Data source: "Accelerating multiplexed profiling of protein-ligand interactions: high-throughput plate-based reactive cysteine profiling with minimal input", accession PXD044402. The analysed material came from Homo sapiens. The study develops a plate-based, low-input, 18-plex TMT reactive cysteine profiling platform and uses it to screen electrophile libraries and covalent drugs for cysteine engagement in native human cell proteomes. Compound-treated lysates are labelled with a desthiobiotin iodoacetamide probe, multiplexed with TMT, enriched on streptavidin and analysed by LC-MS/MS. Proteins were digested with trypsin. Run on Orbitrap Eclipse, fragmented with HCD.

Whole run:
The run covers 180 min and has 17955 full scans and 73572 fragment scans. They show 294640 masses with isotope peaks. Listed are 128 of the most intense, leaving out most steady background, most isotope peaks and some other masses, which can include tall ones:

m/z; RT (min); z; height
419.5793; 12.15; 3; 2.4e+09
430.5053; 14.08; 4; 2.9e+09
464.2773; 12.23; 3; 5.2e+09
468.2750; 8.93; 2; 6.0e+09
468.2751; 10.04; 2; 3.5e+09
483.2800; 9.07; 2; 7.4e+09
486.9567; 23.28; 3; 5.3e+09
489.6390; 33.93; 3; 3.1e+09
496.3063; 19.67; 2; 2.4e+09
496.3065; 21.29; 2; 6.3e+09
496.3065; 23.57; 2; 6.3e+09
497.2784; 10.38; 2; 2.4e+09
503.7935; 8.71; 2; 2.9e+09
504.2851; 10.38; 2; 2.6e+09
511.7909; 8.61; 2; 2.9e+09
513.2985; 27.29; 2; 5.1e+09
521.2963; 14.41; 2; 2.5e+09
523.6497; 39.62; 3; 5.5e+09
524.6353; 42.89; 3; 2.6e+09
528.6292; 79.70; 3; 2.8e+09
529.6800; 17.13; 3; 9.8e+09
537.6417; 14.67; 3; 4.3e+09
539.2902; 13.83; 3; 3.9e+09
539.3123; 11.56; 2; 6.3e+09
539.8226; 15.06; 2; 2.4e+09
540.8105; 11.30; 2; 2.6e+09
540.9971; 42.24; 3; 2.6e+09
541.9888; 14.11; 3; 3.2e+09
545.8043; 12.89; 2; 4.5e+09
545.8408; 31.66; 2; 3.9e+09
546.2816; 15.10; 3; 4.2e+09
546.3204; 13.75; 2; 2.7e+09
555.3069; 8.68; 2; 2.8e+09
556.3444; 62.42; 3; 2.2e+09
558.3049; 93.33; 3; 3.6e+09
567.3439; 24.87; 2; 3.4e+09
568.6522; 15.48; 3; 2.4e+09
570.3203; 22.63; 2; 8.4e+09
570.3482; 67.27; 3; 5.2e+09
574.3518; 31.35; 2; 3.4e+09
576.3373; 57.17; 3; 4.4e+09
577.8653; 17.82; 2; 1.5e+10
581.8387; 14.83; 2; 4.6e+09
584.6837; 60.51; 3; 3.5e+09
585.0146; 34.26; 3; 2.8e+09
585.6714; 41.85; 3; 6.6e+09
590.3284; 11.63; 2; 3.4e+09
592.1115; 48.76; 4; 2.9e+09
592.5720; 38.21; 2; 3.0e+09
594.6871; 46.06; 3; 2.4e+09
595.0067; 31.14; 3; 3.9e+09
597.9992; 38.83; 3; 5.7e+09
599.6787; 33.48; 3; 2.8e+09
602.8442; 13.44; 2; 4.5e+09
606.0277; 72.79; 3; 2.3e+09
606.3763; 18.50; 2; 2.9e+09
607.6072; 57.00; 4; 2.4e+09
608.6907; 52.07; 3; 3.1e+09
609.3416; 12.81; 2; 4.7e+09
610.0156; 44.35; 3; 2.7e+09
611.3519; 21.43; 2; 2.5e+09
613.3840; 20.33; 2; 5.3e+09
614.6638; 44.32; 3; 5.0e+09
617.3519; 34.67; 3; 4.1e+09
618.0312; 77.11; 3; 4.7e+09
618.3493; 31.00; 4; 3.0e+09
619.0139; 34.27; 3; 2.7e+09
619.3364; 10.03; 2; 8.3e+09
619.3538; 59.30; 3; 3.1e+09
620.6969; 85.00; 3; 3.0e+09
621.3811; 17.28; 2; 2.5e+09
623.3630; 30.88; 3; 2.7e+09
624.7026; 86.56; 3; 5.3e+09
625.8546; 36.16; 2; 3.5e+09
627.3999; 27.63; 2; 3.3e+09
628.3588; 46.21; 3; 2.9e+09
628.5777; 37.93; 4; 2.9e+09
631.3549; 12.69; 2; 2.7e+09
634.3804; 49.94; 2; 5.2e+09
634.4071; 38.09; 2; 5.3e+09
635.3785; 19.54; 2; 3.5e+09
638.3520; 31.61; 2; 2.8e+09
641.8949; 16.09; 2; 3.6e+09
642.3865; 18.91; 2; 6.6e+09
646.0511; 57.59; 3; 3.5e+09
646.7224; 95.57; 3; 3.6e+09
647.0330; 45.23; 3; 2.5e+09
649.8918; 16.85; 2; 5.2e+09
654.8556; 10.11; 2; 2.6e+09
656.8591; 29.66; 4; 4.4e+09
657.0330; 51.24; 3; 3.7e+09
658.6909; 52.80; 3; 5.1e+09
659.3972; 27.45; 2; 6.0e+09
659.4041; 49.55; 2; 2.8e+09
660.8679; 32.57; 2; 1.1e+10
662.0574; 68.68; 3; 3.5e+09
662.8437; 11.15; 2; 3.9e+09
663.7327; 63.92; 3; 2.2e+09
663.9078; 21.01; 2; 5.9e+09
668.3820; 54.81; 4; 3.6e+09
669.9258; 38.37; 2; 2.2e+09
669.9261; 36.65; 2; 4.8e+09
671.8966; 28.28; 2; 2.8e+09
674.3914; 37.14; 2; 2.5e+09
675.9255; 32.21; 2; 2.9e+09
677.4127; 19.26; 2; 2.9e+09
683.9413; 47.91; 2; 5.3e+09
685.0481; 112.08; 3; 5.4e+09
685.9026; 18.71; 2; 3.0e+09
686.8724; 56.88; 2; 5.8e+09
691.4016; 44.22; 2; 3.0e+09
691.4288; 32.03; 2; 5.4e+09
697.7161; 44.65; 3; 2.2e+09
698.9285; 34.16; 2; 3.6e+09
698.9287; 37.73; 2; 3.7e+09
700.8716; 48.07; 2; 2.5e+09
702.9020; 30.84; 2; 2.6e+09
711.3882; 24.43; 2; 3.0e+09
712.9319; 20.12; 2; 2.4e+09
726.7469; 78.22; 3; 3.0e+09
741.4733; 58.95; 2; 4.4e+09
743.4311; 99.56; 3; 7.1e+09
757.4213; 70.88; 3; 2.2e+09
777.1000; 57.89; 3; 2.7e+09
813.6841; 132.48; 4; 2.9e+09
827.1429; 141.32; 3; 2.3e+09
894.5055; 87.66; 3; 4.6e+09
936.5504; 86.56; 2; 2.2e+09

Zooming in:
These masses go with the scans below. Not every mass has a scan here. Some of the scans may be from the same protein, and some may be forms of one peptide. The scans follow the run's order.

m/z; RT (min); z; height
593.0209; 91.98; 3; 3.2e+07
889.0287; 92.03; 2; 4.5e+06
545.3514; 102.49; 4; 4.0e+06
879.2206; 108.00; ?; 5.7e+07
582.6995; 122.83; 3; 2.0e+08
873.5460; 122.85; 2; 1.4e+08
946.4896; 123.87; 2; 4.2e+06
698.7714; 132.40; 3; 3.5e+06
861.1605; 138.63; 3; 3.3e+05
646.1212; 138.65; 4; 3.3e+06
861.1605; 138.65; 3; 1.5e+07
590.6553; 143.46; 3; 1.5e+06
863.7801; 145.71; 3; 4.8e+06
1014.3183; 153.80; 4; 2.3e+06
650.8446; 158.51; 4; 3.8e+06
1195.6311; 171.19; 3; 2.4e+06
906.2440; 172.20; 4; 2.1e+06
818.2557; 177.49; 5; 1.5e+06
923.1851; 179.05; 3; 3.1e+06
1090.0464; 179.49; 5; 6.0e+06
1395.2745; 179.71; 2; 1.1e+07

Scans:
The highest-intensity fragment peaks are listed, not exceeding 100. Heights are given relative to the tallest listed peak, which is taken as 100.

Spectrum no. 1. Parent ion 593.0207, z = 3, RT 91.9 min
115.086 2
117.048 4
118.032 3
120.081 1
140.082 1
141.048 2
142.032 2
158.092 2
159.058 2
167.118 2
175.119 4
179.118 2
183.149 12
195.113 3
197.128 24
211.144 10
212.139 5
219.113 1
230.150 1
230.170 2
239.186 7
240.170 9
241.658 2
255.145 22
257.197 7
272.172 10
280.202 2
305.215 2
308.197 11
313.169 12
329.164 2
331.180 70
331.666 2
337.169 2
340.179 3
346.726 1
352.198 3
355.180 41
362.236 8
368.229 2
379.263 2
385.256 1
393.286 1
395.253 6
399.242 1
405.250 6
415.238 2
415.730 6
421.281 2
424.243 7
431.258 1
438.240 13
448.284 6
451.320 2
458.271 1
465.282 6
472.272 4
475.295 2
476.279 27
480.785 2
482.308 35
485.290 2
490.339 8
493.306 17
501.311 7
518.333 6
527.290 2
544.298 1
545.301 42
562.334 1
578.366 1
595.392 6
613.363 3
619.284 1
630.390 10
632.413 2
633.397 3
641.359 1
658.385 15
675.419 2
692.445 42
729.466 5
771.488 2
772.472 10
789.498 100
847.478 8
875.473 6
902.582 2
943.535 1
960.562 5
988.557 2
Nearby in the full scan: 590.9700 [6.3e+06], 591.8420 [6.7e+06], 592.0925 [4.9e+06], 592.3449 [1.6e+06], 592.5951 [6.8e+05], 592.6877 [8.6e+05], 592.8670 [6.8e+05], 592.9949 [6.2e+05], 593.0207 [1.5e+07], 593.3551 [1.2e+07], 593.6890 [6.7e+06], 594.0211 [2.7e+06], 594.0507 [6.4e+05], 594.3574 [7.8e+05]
Peptide: (tmtpro)-AAAASGAAIPPLIPPR (prob. 0.85)
Protein: Insulin receptor substrate 4 (IRS4, O14654)
Ion assignments: 175.119 y1, 272.172 y2, 482.308 y4, 241.658 y4(2+), 595.392 y5, 692.445 y6, 346.726 y6(2+), 789.498 y7, 395.253 y7(2+), 902.582 y8, 158.092 y1-NH3, 255.145 y2-NH3, 352.198 y3-NH3, 465.282 y4-NH3, 578.366 y5-NH3, 675.419 y6-NH3, 772.472 y7-NH3, 658.385 b5-H2O, 308.197 internal-IPP, 421.281 internal-IPPL, 518.333 internal-PPLIP, 305.215 intact tag

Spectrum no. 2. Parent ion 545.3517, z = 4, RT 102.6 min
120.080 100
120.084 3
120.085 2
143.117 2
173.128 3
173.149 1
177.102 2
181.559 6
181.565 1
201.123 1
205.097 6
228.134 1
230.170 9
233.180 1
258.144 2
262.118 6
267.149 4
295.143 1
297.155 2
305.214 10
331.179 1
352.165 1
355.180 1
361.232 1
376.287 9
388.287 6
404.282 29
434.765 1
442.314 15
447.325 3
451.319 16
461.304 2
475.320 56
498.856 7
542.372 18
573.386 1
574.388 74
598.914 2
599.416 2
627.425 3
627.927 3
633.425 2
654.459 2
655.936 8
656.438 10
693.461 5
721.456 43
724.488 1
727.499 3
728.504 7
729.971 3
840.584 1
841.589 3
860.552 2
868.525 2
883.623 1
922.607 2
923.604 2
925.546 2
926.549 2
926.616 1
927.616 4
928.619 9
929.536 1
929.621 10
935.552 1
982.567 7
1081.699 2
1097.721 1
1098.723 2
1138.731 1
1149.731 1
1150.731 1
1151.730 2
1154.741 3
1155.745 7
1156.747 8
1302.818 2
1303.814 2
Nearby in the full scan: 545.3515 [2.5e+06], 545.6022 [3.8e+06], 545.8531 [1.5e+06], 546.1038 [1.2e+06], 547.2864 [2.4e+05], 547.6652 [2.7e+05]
Peptide: (tmtpro)-VAVFFGGLSIK(tmtpro)K(tmtpro) (prob. 0.99)
Protein: Spliceosome RNA helicase DDX39B (DDX39B, Q13838)
Ion assignments: 451.319 y1, 883.623 y2, 442.314 y2(2+), 498.856 y3(2+), 542.372 y4(2+), 598.914 y5(2+), 627.425 y6(2+), 655.936 y7(2+), 404.282 b1, 475.320 b2, 574.388 b3, 721.456 b4, 868.525 b5, 925.546 b6, 982.567 b7, 376.287 a1, 447.325 a2, 693.461 a4, 173.128 internal-LS-CO, 177.102 internal-FG-CO, 201.123 internal-LS, 205.097 internal-FG, 228.134 internal-GGL, 258.144 internal-GLS, 262.118 internal-FGG, 267.149 internal-FF-CO, 295.143 internal-FF, 352.165 internal-FFG, 633.425 internal-SIK(tmtpro), 120.080 F immonium, 305.214 intact tag, 599.416 y5(2+) M+1, 627.927 y6(2+) M+1, 656.438 y7(2+) M+1, 926.549 b6 M+1

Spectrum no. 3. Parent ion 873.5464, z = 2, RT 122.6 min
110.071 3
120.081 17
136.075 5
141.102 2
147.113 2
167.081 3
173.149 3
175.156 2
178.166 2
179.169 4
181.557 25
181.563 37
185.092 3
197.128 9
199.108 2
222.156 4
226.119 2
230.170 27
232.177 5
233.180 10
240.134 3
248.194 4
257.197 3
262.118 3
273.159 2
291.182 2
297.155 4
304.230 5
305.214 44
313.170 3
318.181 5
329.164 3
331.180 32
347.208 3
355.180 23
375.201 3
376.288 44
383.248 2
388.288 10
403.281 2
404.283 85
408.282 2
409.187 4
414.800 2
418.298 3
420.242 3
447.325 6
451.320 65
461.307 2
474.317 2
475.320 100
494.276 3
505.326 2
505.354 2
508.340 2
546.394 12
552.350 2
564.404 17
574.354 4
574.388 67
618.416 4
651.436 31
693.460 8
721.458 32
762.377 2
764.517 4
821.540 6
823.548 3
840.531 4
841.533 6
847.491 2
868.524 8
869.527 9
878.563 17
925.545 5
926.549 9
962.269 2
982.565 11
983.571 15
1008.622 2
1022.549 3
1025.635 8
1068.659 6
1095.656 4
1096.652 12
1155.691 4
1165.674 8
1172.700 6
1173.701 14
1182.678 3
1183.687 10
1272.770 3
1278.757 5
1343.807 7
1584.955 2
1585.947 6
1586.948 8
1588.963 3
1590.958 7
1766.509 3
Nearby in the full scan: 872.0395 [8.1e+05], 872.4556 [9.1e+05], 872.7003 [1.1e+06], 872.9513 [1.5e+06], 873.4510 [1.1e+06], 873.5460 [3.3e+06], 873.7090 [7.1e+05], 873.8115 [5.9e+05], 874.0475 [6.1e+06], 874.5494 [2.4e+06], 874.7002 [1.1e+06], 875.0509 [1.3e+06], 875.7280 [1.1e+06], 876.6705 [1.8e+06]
Against scan 2, this peptide measures about 432.30 Da lighter. The peaks in common include scan 2's b1, b2, b3, b4, b5, b6, b7 and y1.
Peptide: (tmtpro)-VAVFFGGLSIK(tmtpro) (prob. 0.99)
Protein: Spliceosome RNA helicase DDX39B (DDX39B, Q13838)
Ion assignments: 451.320 y1, 564.404 y2, 651.436 y3, 764.517 y4, 821.540 y5, 878.563 y6, 1025.635 y7, 1172.700 y8, 404.283 b1, 475.320 b2, 574.388 b3, 721.458 b4, 868.524 b5, 925.545 b6, 982.565 b7, 1095.656 b8, 1182.678 b9, 376.288 a1, 447.325 a2, 546.394 a3, 693.460 a4, 840.531 a5, 262.118 internal-FGG, 318.181 internal-AVF, 375.201 internal-FGGL, 409.187 internal-FFGG, 120.081 F immonium, 305.214 intact tag, 869.527 b5 M+1

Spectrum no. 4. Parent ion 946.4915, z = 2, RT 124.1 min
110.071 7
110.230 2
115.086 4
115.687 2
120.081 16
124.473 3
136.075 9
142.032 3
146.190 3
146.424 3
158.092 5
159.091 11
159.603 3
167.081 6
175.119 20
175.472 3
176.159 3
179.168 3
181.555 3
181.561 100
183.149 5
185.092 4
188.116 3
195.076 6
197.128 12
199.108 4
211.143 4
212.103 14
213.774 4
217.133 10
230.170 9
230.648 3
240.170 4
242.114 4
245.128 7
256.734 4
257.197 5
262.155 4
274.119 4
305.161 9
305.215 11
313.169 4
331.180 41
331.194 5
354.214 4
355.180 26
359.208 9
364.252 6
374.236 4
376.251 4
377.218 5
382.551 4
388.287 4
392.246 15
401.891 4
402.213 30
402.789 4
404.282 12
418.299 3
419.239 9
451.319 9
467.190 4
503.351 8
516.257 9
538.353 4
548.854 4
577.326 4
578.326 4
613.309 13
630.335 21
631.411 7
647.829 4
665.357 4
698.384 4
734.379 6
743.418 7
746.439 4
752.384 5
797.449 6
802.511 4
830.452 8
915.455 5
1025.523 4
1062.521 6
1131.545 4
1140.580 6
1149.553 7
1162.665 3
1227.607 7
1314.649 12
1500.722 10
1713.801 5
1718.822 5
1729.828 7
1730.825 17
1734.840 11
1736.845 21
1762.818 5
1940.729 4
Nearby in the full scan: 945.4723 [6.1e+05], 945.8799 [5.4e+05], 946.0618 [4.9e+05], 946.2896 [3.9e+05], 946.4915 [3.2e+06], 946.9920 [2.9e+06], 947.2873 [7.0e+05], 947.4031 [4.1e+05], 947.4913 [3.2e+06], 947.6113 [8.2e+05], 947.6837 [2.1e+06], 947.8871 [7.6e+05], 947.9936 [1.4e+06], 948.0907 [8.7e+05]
Peptide: (tmtpro)-SWSSYFSLPNPFR (prob. 0.99)
Protein: Insulin receptor substrate 4 (IRS4, O14654)
Ion assignments: 175.119 y1, 419.239 y3, 630.335 y5, 743.418 y6, 830.452 y7, 1140.580 y9, 1227.607 y10, 1314.649 y11, 1500.722 y12, 392.246 b1, 578.326 b2, 665.357 b3, 752.384 b4, 915.455 b5, 1062.521 b6, 1149.553 b7, 158.092 y1-NH3, 305.161 y2-NH3, 402.213 y3-NH3, 516.257 y4-NH3, 613.309 y5-NH3, 734.379 b4-H2O, 1131.545 b7-H2O, 364.252 a1, 120.081 F immonium, 136.075 Y immonium, 159.091 W immonium, 305.215 intact tag

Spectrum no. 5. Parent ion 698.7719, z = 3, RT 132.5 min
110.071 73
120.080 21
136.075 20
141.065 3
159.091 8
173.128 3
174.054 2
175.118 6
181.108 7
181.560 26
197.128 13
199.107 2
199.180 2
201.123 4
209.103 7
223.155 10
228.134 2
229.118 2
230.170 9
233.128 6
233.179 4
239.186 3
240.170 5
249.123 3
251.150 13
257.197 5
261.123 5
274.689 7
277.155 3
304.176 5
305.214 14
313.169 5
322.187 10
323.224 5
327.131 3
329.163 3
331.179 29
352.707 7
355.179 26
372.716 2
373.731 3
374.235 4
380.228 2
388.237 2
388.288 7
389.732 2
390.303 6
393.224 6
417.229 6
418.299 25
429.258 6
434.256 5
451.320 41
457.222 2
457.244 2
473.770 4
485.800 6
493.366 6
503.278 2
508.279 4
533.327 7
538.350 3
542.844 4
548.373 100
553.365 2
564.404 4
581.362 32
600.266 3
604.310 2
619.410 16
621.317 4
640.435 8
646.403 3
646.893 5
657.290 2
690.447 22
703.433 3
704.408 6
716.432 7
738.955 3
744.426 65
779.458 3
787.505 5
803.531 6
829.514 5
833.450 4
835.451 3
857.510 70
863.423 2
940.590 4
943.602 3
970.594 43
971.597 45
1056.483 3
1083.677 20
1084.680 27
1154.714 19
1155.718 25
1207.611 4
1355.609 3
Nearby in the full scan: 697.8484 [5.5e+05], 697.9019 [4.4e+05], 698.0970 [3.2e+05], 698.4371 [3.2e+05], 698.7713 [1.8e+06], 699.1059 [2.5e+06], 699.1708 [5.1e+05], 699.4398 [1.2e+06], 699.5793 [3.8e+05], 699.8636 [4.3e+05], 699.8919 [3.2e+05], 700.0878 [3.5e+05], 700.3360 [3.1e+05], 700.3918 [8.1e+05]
Peptide: (tmtpro)-LYYILLAHLAAPK(tmtpro) (prob. 0.99)
Protein: AP-5 complex subunit beta-1 (AP5B1, Q2VPB7)
Ion assignments: 451.320 y1, 548.373 y2, 274.689 y2(2+), 619.410 y3, 690.447 y4, 803.531 y5, 940.590 y6, 418.299 b1, 581.362 b2, 744.426 b3, 857.510 b4, 970.594 b5, 1083.677 b6, 1154.714 b7, 390.303 a1, 553.365 a2, 716.432 a3, 829.514 a4, 181.108 internal-AH-CO, 209.103 internal-AH, 223.155 internal-HL-CO, 251.150 internal-HL, 277.155 internal-YI, 322.187 internal-LAH, 327.131 internal-YY, 393.224 internal-AHLA, 110.071 H immonium, 136.075 Y immonium, 305.214 intact tag, 971.597 b5 M+1, 1155.718 b7 M+1

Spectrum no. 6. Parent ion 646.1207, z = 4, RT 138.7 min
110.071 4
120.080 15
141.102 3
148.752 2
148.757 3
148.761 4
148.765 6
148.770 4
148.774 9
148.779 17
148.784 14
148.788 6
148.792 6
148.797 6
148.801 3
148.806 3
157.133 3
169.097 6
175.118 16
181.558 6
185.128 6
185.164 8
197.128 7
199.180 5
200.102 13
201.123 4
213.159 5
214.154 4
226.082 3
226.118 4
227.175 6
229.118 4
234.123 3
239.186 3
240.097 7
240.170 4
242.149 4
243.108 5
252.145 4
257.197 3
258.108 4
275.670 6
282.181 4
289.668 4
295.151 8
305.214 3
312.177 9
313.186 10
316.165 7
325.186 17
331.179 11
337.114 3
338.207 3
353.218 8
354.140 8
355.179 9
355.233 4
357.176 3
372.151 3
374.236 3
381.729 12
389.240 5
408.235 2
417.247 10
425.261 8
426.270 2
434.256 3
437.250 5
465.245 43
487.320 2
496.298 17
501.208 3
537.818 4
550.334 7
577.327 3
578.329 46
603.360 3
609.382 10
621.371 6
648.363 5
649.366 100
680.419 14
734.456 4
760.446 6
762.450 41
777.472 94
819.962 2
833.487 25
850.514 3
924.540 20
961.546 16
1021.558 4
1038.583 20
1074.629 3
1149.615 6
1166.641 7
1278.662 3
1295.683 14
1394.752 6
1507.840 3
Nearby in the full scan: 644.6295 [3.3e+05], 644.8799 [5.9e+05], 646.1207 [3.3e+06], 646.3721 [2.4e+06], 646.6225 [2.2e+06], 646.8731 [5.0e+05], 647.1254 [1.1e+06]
Peptide: (tmtpro)-C(cam)IALAQLLVEQNFPAIAIHR (prob. 0.99)
Protein: Spliceosome RNA helicase DDX39B (DDX39B, Q13838)
Ion assignments: 175.118 y1, 312.177 y2, 425.261 y3, 496.298 y4, 609.382 y5, 680.419 y6, 777.472 y7, 389.240 y7(2+), 924.540 y8, 1038.583 y9, 1166.641 y10, 1295.683 y11, 1394.752 y12, 1507.840 y13, 465.245 b1, 578.329 b2, 649.366 b3, 762.450 b4, 833.487 b5, 961.546 b6, 1074.629 b7, 295.151 y2-NH3, 408.235 y3-NH3, 760.446 y7-NH3, 1021.558 y9-NH3, 1149.615 y10-NH3, 1278.662 y11-NH3, 437.250 a1, 550.334 a2, 621.371 a3, 734.456 a4, 141.102 internal-PA-CO, 157.133 internal-IA-CO, 169.097 internal-PA, 185.128 internal-IA, 185.164 internal-LV-CO, 199.180 internal-LL-CO, 200.102 internal-AQ, 201.123 internal-VE-CO, 213.159 internal-LV, 214.154 internal-QL-CO, 227.175 internal-LL, 229.118 internal-VE, 240.097 internal-EQ-H2O, 242.149 internal-QL, 243.108 internal-QN, 258.108 internal-EQ, 282.181 internal-PAI, 313.186 internal-LAQ, 316.165 internal-FPA, 353.218 internal-PAIA, 354.140 internal-EQN-H2O, 355.233 internal-QLL, 357.176 internal-VEQ, 372.151 internal-EQN, 426.270 internal-LAQL, 603.360 internal-PAIAIH, 110.071 H immonium, 120.080 F immonium, 305.214 intact tag

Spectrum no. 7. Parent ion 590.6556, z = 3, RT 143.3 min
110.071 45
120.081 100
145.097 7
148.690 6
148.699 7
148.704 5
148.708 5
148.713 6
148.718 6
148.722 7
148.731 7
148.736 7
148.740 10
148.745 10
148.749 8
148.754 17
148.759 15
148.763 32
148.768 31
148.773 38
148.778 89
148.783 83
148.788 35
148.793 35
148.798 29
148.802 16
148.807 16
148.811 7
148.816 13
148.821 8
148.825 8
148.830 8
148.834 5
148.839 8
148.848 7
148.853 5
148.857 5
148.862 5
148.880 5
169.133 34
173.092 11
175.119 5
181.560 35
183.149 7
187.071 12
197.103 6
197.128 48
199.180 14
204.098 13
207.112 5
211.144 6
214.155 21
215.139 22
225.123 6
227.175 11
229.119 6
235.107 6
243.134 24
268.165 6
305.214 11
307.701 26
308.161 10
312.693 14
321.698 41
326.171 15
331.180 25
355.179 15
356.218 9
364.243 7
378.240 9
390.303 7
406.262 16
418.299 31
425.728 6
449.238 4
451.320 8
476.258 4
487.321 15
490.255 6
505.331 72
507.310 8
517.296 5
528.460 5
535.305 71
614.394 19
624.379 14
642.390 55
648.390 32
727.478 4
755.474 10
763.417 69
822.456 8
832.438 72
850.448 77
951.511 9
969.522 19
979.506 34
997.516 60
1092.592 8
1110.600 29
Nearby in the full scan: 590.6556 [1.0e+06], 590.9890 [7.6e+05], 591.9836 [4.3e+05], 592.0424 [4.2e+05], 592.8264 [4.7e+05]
Peptide: (tmtpro)-TELDSFLIEITAN (prob. 0.99)
Protein: 6-phosphogluconate dehydrogenase, decarboxylating (PGD, P52209)
Ion assignments: 204.098 y2, 406.262 b1, 535.305 b2, 648.390 b3, 763.417 b4, 850.448 b5, 997.516 b6, 1110.600 b7, 187.071 y2-NH3, 517.296 b2-H2O, 832.438 b5-H2O, 979.506 b6-H2O, 1092.592 b7-H2O, 507.310 a2, 822.456 a5, 969.522 a6, 356.218 internal-LIE, 120.081 F immonium, 305.214 intact tag

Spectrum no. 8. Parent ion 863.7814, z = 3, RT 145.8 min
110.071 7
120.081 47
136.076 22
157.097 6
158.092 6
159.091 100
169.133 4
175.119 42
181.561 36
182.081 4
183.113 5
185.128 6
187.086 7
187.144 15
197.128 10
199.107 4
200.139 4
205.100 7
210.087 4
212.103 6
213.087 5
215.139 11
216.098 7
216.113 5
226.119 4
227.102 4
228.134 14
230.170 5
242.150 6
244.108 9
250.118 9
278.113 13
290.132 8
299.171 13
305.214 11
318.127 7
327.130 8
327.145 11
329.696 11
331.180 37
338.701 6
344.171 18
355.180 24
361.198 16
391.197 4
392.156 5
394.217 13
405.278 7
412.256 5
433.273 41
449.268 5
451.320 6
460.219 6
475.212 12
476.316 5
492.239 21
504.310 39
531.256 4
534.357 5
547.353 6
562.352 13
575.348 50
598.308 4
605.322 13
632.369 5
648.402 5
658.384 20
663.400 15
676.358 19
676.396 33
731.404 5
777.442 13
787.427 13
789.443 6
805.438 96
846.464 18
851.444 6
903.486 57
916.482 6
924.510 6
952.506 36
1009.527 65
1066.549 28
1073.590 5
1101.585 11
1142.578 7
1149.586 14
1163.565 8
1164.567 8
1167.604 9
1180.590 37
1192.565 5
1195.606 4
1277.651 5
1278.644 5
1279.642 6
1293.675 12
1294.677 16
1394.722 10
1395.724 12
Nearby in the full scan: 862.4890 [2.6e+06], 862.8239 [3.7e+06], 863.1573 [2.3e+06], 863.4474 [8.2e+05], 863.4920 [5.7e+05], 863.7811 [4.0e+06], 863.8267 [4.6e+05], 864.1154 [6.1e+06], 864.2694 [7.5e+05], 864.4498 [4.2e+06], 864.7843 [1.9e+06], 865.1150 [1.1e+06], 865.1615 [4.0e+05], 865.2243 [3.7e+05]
Peptide: (tmtpro)-QAATEFGWTLNYGGIALMWR (prob. 0.99)
Protein: 6-phosphogluconate dehydrogenase, decarboxylating (PGD, P52209)
Ion assignments: 175.119 y1, 361.198 y2, 492.239 y3, 605.322 y4, 676.358 y5, 789.443 y6, 846.464 y7, 903.486 y8, 1066.549 y9, 1180.590 y10, 1293.675 y11, 1394.722 y12, 433.273 b1, 504.310 b2, 575.348 b3, 676.396 b4, 805.438 b5, 952.506 b6, 1009.527 b7, 1195.606 b8, 158.092 y1-NH3, 344.171 y2-NH3, 475.212 y3-NH3, 1163.565 y10-NH3, 658.384 b4-H2O, 787.427 b5-H2O, 1278.644 b9-H2O, 405.278 a1, 476.316 a2, 547.353 a3, 648.402 a4, 777.442 a5, 924.510 a6, 1167.604 a8, 185.128 internal-IA, 187.144 internal-TL-CO, 197.128 internal-TL-H2O, 200.139 internal-LN-CO, 215.139 internal-TL, 216.113 internal-GW-CO, 228.134 internal-LN, 242.150 internal-GIA, 244.108 internal-GW, 250.118 internal-NY-CO, 278.113 internal-NY, 290.132 internal-MW-CO, 299.171 internal-GGIA, 318.127 internal-MW, 391.197 internal-LNY, 392.156 internal-NYGG, 120.081 F immonium, 136.076 Y immonium, 159.091 W immonium, 305.214 intact tag, 1164.567 y10-NH3 M+1, 1279.642 b9-H2O M+1, 1294.677 y11 M+1, 1395.724 y12 M+1

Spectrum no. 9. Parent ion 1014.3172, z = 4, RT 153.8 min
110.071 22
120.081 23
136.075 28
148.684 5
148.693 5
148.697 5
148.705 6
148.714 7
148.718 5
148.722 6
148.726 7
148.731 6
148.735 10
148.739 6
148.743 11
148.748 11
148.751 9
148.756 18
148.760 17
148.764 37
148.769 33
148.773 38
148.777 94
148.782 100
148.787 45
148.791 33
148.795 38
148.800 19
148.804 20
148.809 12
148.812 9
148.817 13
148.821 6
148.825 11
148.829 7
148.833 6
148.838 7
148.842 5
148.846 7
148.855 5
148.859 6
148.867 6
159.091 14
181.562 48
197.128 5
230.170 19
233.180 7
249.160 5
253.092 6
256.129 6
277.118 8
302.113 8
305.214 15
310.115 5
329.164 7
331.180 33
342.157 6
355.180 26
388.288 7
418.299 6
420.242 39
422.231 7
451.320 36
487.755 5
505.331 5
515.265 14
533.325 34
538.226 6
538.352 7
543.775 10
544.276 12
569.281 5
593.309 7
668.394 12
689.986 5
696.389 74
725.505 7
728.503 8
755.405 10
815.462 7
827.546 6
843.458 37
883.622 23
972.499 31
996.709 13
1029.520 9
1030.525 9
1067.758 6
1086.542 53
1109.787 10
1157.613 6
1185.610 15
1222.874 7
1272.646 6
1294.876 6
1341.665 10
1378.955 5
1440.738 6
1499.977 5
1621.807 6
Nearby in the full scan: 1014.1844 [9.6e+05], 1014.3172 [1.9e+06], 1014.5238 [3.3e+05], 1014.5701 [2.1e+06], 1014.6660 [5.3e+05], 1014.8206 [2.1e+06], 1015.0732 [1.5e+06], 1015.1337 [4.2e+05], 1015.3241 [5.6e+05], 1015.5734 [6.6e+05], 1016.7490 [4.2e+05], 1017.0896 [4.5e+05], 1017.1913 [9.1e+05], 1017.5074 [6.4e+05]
Peptide: (tmtpro)-DLYFEGGVSSVYLWDLDHGFAGVILIK(tmtpro)K(tmtpro) (prob. 0.99)
Protein: F-actin-capping protein subunit beta (CAPZB, P47756)
Ion assignments: 451.320 y1, 883.622 y2, 996.709 y3, 1109.787 y4, 1222.874 y5, 1378.955 y7, 689.986 y7(2+), 725.505 y8(2+), 827.546 y10(2+), 420.242 b1, 533.325 b2, 696.389 b3, 843.458 b4, 972.499 b5, 1029.520 b6, 1086.542 b7, 1185.610 b8, 1272.646 b9, 1621.807 b12, 1341.665 b10-H2O, 1440.738 b11-H2O, 505.331 a2, 668.394 a3, 815.462 a4, 1157.613 a8, 310.115 internal-DHG, 342.157 internal-HGF, 110.071 H immonium, 120.081 F immonium, 136.075 Y immonium, 159.091 W immonium, 305.214 intact tag, 1030.525 b6 M+1

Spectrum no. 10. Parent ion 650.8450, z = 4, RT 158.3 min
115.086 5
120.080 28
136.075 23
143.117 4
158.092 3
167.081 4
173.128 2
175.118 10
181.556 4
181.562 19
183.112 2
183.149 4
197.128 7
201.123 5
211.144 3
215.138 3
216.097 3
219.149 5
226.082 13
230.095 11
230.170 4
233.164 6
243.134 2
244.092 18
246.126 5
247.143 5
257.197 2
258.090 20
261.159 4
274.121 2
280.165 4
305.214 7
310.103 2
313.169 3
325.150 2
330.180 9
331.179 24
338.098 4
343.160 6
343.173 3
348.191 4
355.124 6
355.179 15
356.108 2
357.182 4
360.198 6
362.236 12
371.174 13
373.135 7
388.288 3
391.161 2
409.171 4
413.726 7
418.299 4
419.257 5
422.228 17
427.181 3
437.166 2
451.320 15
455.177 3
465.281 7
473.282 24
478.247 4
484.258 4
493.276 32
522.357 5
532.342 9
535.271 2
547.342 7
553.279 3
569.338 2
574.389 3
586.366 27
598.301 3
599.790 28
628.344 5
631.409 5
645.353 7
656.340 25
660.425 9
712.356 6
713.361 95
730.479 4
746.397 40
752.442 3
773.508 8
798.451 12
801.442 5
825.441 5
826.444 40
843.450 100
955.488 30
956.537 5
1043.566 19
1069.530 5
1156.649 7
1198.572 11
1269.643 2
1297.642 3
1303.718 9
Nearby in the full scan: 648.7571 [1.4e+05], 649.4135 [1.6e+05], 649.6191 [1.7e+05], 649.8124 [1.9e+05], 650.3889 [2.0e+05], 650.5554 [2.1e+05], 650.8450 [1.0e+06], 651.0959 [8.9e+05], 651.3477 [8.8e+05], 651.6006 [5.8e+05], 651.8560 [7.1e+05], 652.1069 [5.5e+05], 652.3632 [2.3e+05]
Peptide: (tmtpro)-GMYGIENEVFLSLPC(cam)ILNAR (prob. 0.99)
Protein: L-lactate dehydrogenase B chain (LDHB, P07195)
Ion assignments: 175.118 y1, 360.198 y3, 473.282 y4, 586.366 y5, 746.397 y6, 843.450 y7, 422.228 y7(2+), 956.537 y8, 1043.566 y9, 1156.649 y10, 1303.718 y11, 362.236 b1, 493.276 b2, 656.340 b3, 713.361 b4, 826.444 b5, 955.488 b6, 1069.530 b7, 1198.572 b8, 1297.642 b9, 158.092 y1-NH3, 343.173 y3-NH3, 569.338 y5-NH3, 465.281 a2, 628.344 a3, 798.451 a5, 1269.643 a9, 173.128 internal-LS-CO, 183.112 internal-LS-H2O, 183.149 internal-LP-CO, 201.123 internal-LS, 211.144 internal-LP, 215.138 internal-IE-CO, 216.097 internal-EN-CO, 219.149 internal-VF-CO, 226.082 internal-EN-H2O, 230.095 internal-PC(cam)-CO, 233.164 internal-FL-CO, 243.134 internal-IE, 244.092 internal-EN, 246.126 internal-C(cam)I-CO, 247.143 internal-VF, 258.090 internal-PC(cam), 261.159 internal-FL, 274.121 internal-C(cam)I, 325.150 internal-NEV-H2O, 330.180 internal-FLS-H2O, 343.160 internal-NEV, 348.191 internal-FLS, 355.124 internal-ENE-H2O, 371.174 internal-LPC(cam), 373.135 internal-ENE, 484.258 internal-LPC(cam)I, 598.301 internal-PC(cam)ILN, 120.080 F immonium, 136.075 Y immonium, 305.214 intact tag

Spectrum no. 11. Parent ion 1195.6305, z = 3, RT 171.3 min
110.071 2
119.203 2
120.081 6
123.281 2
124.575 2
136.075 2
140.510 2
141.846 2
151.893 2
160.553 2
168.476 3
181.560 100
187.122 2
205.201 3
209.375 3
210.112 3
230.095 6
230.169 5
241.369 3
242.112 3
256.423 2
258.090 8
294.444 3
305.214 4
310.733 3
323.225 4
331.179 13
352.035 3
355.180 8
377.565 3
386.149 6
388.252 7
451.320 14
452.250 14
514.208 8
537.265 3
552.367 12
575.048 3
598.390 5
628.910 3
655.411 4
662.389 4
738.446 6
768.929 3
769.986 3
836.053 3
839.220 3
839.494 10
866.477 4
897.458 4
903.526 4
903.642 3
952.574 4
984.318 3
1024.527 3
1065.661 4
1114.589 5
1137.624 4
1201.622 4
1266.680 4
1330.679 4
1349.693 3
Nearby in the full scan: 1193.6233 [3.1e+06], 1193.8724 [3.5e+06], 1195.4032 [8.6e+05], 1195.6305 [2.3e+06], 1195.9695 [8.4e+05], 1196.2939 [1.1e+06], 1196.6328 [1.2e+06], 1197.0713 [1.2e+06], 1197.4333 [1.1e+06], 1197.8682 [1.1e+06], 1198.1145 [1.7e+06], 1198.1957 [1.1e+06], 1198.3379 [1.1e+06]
Peptide: (tmtpro)-M(ox)PLGFTFSFPC(cam)QQTSLDAGILITWTK(tmtpro) with an M+1 precursor (prob. 0.55); (tmtpro)-M(ox)PLGFTFSFPC(cam)QQ(deam)TSLDAGILITWTK(tmtpro) (prob. 0.15); (tmtpro)-M(ox)PLGFTFSFPC(cam)Q(deam)QTSLDAGILITWTK(tmtpro) (prob. 0.15)
Deamidation and a 13C precursor both add about 1 Da.
Protein: Hexokinase-1 (HK1, P19367)
Ion assignments, assuming the first: 451.320 y1, 552.367 y2, 738.446 y3, 839.494 y4, 952.574 y5, 1065.661 y6, 452.250 b1, 662.389 b3, 866.477 b5, 1114.589 b7, 1201.622 b8, 598.390 b3-CH4SO, 655.411 b4-CH4SO, 903.526 b6-CH4SO, 1137.624 b8-CH4SO, 1330.679 b9-H2O, 386.149 internal-PC(cam)Q, 514.208 internal-PC(cam)QQ, 120.081 F immonium, 305.214 intact tag

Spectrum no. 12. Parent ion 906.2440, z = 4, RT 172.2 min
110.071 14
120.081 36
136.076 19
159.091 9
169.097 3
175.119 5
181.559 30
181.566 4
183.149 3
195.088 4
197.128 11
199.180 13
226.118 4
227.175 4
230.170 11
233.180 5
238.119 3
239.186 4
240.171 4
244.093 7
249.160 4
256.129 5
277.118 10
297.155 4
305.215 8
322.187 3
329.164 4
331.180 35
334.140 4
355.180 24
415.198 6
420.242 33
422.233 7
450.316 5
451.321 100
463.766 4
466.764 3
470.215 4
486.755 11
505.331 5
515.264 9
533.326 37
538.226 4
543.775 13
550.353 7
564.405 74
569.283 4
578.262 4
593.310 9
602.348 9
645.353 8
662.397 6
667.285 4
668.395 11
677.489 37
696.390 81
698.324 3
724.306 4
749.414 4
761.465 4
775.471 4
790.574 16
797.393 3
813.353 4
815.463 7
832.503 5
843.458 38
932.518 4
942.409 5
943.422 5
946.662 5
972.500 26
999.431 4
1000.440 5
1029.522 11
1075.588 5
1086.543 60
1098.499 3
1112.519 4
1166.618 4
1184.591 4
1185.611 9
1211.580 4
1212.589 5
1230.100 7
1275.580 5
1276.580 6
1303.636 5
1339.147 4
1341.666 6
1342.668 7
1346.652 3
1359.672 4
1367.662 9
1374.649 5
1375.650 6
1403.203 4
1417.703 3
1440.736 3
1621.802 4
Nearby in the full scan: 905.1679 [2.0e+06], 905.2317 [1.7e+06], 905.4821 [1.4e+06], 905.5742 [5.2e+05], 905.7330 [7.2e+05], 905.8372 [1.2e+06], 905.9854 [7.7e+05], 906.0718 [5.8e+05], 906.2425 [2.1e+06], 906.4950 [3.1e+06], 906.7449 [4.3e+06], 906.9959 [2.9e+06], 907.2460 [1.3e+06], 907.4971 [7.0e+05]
Relative to scan 9, the neutral mass is about 432.29 Da lighter. Shared peaks include that scan's b3, b4, b5, b6, b7, b8, b12 and y1. Moved by the same mass: that scan's y3 to 564.405 (y2 here), y4 to 677.489 (y3 here), y5 to 790.574 (y4 here), y7 to 946.662 (y6 here).
Peptide: (tmtpro)-DLYFEGGVSSVYLWDLDHGFAGVILIK(tmtpro) (prob. 0.99)
Protein: F-actin-capping protein subunit beta (CAPZB, P47756)
Ion assignments: 451.321 y1, 564.405 y2, 677.489 y3, 790.574 y4, 946.662 y6, 420.242 b1, 533.326 b2, 696.390 b3, 843.458 b4, 972.500 b5, 1029.522 b6, 1086.543 b7, 1185.611 b8, 1359.672 b10, 1621.802 b12, 1341.666 b10-H2O, 1440.736 b11-H2O, 505.331 a2, 668.395 a3, 815.463 a4, 195.088 internal-HG, 199.180 internal-IL-CO, 227.175 internal-IL, 244.093 internal-EGG, 277.118 internal-FE, 334.140 internal-FEG, 415.198 internal-LWD, 578.262 internal-YLWD, 110.071 H immonium, 120.081 F immonium, 136.076 Y immonium, 159.091 W immonium, 305.215 intact tag, 1342.668 b10-H2O M+1

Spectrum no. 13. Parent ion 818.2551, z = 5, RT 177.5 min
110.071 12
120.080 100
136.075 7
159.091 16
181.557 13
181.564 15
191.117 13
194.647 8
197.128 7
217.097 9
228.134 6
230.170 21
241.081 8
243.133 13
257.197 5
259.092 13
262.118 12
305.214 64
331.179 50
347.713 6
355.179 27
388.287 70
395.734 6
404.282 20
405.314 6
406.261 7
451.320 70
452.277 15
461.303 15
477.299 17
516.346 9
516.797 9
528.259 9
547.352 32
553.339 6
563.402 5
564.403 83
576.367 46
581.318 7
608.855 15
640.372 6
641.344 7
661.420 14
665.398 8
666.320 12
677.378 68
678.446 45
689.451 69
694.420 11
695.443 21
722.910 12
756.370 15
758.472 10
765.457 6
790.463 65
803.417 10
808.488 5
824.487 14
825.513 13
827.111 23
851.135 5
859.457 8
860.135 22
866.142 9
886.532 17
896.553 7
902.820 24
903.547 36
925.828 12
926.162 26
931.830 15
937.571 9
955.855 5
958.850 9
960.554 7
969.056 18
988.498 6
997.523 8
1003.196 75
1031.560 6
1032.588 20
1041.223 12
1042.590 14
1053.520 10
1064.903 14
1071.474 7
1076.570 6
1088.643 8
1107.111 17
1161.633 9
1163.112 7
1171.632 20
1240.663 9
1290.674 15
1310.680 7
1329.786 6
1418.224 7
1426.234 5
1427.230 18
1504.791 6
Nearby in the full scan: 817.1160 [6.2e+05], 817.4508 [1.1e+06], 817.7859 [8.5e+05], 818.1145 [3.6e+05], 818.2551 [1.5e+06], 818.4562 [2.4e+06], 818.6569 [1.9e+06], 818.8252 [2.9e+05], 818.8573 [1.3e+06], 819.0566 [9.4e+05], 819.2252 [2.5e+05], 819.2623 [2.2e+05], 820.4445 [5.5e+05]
Peptide: (tmtpro)-VGTDLLEEEITK(tmtpro)FEEHVQSVDIAAFNK(tmtpro)I (prob. 0.99)
Protein: Elongation factor 1-delta (EEF1D, P29692)
Ion assignments: 564.403 y2, 678.446 y3, 825.513 y4, 896.553 y5, 404.282 b1, 461.303 b2, 677.378 b4, 790.463 b5, 903.547 b6, 1032.588 b7, 1161.633 b8, 1290.674 b9, 969.056 b12(2+), 1042.590 b13(2+), 1107.111 b14(2+), 1171.632 b15(2+), 827.111 b16(3+), 860.135 b17(3+), 902.820 b18(3+), 931.830 b19(3+), 1003.196 b21(3+), 661.420 y3-NH3, 808.488 y4-NH3, 1163.112 b15-NH3(2+), 228.134 internal-VQ, 241.081 internal-EE-H2O, 243.133 internal-LE, 259.092 internal-EE, 262.118 internal-FN, 547.352 internal-NK(tmtpro), 694.420 internal-FNK(tmtpro), 765.457 internal-AFNK(tmtpro), 110.071 H immonium, 120.080 F immonium, 305.214 intact tag

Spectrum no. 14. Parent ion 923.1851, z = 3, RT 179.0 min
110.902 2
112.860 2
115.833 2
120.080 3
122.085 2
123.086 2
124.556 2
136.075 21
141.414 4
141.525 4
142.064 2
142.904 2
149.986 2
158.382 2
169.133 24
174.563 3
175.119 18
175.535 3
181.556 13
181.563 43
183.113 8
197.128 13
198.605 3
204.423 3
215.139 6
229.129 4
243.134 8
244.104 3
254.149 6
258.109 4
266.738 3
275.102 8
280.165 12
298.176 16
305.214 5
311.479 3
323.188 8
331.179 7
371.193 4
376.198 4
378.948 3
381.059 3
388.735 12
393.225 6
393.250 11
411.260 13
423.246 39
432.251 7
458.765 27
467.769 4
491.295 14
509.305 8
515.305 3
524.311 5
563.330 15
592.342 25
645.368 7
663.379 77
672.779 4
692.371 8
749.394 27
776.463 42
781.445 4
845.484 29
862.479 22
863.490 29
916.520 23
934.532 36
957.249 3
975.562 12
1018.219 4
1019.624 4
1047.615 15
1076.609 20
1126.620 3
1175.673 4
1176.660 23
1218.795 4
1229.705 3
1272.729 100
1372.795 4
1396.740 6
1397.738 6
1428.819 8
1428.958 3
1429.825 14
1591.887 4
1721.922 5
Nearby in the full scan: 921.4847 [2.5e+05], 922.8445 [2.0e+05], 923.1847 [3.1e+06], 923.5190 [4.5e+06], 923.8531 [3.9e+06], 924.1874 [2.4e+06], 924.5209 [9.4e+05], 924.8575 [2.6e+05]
Peptide: (tmtpro)-WTAISALEYGVPVTLIGEAVFAR (prob. 0.99)
Protein: 6-phosphogluconate dehydrogenase, decarboxylating (PGD, P52209)
Ion assignments: 175.119 y1, 393.225 y3, 563.330 y5, 692.371 y6, 749.394 y7, 862.479 y8, 975.562 y9, 1076.609 y10, 1175.673 y11, 1272.729 y12, 1428.819 y14, 1591.887 y15, 491.295 b1, 592.342 b2, 663.379 b3, 776.463 b4, 863.490 b5, 934.532 b6, 1047.615 b7, 1176.660 b8, 1396.740 b10, 229.129 y2-NH3, 376.198 y3-NH3, 645.368 b3-H2O, 845.484 b5-H2O, 916.520 b6-H2O, 1019.624 a7, 169.133 internal-VP-CO, 197.128 internal-VP, 215.139 internal-TL, 243.134 internal-LE, 254.149 internal-GVP, 258.109 internal-GEA, 280.165 internal-PVT-H2O, 298.176 internal-PVT, 371.193 internal-IGEA, 411.260 internal-PVTL, 120.080 F immonium, 136.075 Y immonium, 305.214 intact tag, 1397.738 b10 M+1

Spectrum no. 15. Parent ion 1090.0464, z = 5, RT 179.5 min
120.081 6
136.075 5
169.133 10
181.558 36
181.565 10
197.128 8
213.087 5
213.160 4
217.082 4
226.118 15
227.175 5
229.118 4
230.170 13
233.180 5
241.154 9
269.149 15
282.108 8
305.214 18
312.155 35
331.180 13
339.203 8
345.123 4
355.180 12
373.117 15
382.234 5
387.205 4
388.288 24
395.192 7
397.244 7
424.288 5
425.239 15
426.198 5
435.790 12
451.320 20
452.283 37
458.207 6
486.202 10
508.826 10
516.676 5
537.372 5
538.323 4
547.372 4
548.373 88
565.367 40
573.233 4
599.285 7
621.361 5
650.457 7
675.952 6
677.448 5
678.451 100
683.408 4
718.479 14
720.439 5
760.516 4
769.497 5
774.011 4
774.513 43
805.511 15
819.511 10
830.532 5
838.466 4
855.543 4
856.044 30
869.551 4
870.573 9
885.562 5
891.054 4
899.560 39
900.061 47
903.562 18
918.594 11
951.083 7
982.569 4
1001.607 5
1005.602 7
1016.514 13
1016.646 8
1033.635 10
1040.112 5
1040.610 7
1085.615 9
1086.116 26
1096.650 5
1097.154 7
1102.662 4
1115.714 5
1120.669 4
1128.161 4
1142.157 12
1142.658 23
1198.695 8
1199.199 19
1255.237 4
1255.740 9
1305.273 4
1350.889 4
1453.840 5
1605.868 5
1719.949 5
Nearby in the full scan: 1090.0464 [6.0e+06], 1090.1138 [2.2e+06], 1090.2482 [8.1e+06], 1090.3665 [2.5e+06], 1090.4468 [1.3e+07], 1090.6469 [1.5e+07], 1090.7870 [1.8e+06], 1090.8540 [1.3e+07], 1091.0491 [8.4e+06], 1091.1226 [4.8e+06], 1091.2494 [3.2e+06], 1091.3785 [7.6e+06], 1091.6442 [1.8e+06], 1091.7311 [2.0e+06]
Peptide: (tmtpro)-FIIPQIVK(tmtpro)YSPDC(cam)IIIVVSNPVDILTYVTWK(tmtpro)LSGLPK(tmtpro) (prob. 0.99)
Protein: L-lactate dehydrogenase B chain (LDHB, P07195)
Ion assignments: 451.320 y1, 548.373 y2, 718.479 y4, 805.511 y5, 918.594 y6, 1350.889 y7, 675.952 y7(2+), 819.511 y9(2+), 452.283 b1, 565.367 b2, 678.451 b3, 903.562 b5, 1016.646 b6, 1115.714 b7, 774.513 b8(2+), 856.044 b9(2+), 899.560 b10(2+), 1005.602 b12(2+), 1085.615 b13(2+), 1142.157 b14(2+), 1198.695 b15(2+), 1255.237 b16(2+), 891.054 b10-NH3(2+), 424.288 a1, 537.372 a2, 650.457 a3, 169.133 internal-PV-CO, 197.128 internal-PV, 213.087 internal-PD, 213.160 internal-IV, 226.118 internal-PQ, 227.175 internal-II, 229.118 internal-DI, 312.155 internal-PVD, 339.203 internal-IPQ, 373.117 internal-PDC(cam), 387.205 internal-C(cam)II, 425.239 internal-PVDI, 426.198 internal-NPVD, 486.202 internal-PDC(cam)I, 538.323 internal-PVDIL, 599.285 internal-PDC(cam)II, 683.408 internal-K(tmtpro)YS, 720.439 internal-TWK(tmtpro), 870.573 internal-PQIVK(tmtpro), 1033.635 internal-PQIVK(tmtpro)Y, 120.081 F immonium, 136.075 Y immonium, 305.214 intact tag, 900.061 b10(2+) M+1, 1142.658 b14(2+) M+1, 1199.199 b15(2+) M+1, 1255.740 b16(2+) M+1

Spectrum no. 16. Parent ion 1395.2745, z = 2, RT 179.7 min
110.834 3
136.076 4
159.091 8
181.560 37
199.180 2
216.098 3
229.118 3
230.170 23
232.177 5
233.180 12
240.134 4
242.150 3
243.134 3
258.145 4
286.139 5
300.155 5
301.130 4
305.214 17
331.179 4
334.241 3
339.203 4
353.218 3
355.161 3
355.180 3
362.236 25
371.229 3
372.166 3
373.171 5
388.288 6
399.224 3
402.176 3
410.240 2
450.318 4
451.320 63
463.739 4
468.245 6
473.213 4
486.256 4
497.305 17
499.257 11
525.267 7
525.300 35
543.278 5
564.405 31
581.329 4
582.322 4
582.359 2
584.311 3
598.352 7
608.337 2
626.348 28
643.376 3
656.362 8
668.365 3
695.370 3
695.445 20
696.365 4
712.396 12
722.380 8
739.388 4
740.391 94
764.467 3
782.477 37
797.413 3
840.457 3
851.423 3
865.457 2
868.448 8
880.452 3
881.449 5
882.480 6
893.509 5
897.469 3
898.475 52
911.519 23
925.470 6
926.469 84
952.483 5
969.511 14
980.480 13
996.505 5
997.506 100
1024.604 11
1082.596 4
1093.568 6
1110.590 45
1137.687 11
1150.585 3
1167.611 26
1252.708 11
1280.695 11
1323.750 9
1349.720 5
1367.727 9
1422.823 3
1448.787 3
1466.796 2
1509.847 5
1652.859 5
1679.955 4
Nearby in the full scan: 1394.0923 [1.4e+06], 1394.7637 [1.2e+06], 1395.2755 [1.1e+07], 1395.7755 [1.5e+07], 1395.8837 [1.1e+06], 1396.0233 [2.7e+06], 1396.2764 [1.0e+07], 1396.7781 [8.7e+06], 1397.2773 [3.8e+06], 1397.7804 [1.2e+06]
Peptide: (tmtpro)-GYTNWAIGLSVADLIESMLK(tmtpro) (prob. 0.99)
Protein: L-lactate dehydrogenase B chain (LDHB, P07195)
Ion assignments: 451.320 y1, 564.405 y2, 695.445 y3, 782.477 y4, 911.519 y5, 1024.604 y6, 1137.687 y7, 1252.708 y8, 1323.750 y9, 1422.823 y10, 1509.847 y11, 1679.955 y13, 1082.596 y17(2+), 362.236 b1, 525.300 b2, 626.348 b3, 740.391 b4, 926.469 b5, 997.506 b6, 1110.590 b7, 1167.611 b8, 1280.695 b9, 1367.727 b10, 1466.796 b11, 1652.859 b13, 764.467 y4-H2O, 893.509 y5-H2O, 608.337 b3-H2O, 722.380 b4-H2O, 980.480 b6-NH3, 1093.568 b7-NH3, 1150.585 b8-NH3, 1349.720 b10-H2O, 1448.787 b11-H2O, 334.241 a1, 497.305 a2, 598.352 a3, 712.396 a4, 898.475 a5, 969.511 a6, 216.098 internal-TN, 229.118 internal-DL, 240.134 internal-GLS-H2O, 242.150 internal-AIG, 243.134 internal-IE, 258.145 internal-GLS, 286.139 internal-VAD, 300.155 internal-ADL, 301.130 internal-NW, 371.229 internal-IGLS, 372.166 internal-NWA, 373.171 internal-SVAD, 399.224 internal-VADL, 402.176 internal-TNW, 473.213 internal-TNWA, 136.076 Y immonium, 159.091 W immonium, 305.214 intact tag

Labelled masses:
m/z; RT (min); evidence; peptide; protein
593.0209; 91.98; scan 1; (tmtpro)-AAAASGAAIPPLIPPR; IRS4
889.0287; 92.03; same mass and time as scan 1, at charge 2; (tmtpro)-AAAASGAAIPPLIPPR; IRS4
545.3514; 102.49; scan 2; (tmtpro)-VAVFFGGLSIK(tmtpro)K(tmtpro); DDX39B
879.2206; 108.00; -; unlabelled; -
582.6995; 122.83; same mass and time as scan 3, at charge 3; (tmtpro)-VAVFFGGLSIK(tmtpro); DDX39B
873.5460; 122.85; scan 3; (tmtpro)-VAVFFGGLSIK(tmtpro); DDX39B
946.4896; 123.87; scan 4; (tmtpro)-SWSSYFSLPNPFR; IRS4
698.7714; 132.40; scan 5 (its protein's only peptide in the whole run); (tmtpro)-LYYILLAHLAAPK(tmtpro); AP5B1 (rests on one peptide)
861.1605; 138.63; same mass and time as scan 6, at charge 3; (tmtpro)-C(cam)IALAQLLVEQNFPAIAIHR; DDX39B
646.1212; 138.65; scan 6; (tmtpro)-C(cam)IALAQLLVEQNFPAIAIHR; DDX39B
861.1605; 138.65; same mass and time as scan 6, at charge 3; (tmtpro)-C(cam)IALAQLLVEQNFPAIAIHR; DDX39B
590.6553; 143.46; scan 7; (tmtpro)-TELDSFLIEITAN; PGD
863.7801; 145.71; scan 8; (tmtpro)-QAATEFGWTLNYGGIALMWR; PGD
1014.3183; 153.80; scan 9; (tmtpro)-DLYFEGGVSSVYLWDLDHGFAGVILIK(tmtpro)K(tmtpro); CAPZB
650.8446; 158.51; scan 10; (tmtpro)-GMYGIENEVFLSLPC(cam)ILNAR; LDHB
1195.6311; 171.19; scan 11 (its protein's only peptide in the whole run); (tmtpro)-M(ox)PLGFTFSFPC(cam)QQTSLDAGILITWTK(tmtpro) with an M+1 precursor (uncertain); HK1 (rests on one peptide)
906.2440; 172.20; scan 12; (tmtpro)-DLYFEGGVSSVYLWDLDHGFAGVILIK(tmtpro); CAPZB
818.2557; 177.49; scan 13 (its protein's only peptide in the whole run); (tmtpro)-VGTDLLEEEITK(tmtpro)FEEHVQSVDIAAFNK(tmtpro)I; EEF1D (rests on one peptide)
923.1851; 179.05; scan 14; (tmtpro)-WTAISALEYGVPVTLIGEAVFAR; PGD
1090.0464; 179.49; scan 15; (tmtpro)-FIIPQIVK(tmtpro)YSPDC(cam)IIIVVSNPVDILTYVTWK(tmtpro)LSGLPK(tmtpro); LDHB
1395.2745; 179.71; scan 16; (tmtpro)-GYTNWAIGLSVADLIESMLK(tmtpro); LDHB

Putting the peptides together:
- Scans 1 and 4: 2 peptides of Insulin receptor substrate 4 (IRS4, O14654). These scans cover residues 130-145 and 804-816 of its 1257 residues.
- Scans 2, 3 and 6: 3 peptides of Spliceosome RNA helicase DDX39B (DDX39B, Q13838). These scans cover residues 145-156 and 300-319 of its 428 residues.
- Scans 7, 8 and 14: 3 peptides of 6-phosphogluconate dehydrogenase, decarboxylating (PGD, P52209). These scans cover residues 226-238, 266-288 and 344-363 of its 483 residues.
- Scans 9 and 12: 2 peptides of F-actin-capping protein subunit beta (CAPZB, P47756). These scans cover residues 109-136 of its 272 residues.
- Scans 10, 15 and 16: 3 peptides of L-lactate dehydrogenase B chain (LDHB, P07195). These scans cover residues 120-156, 247-266 and 280-299 of its 334 residues.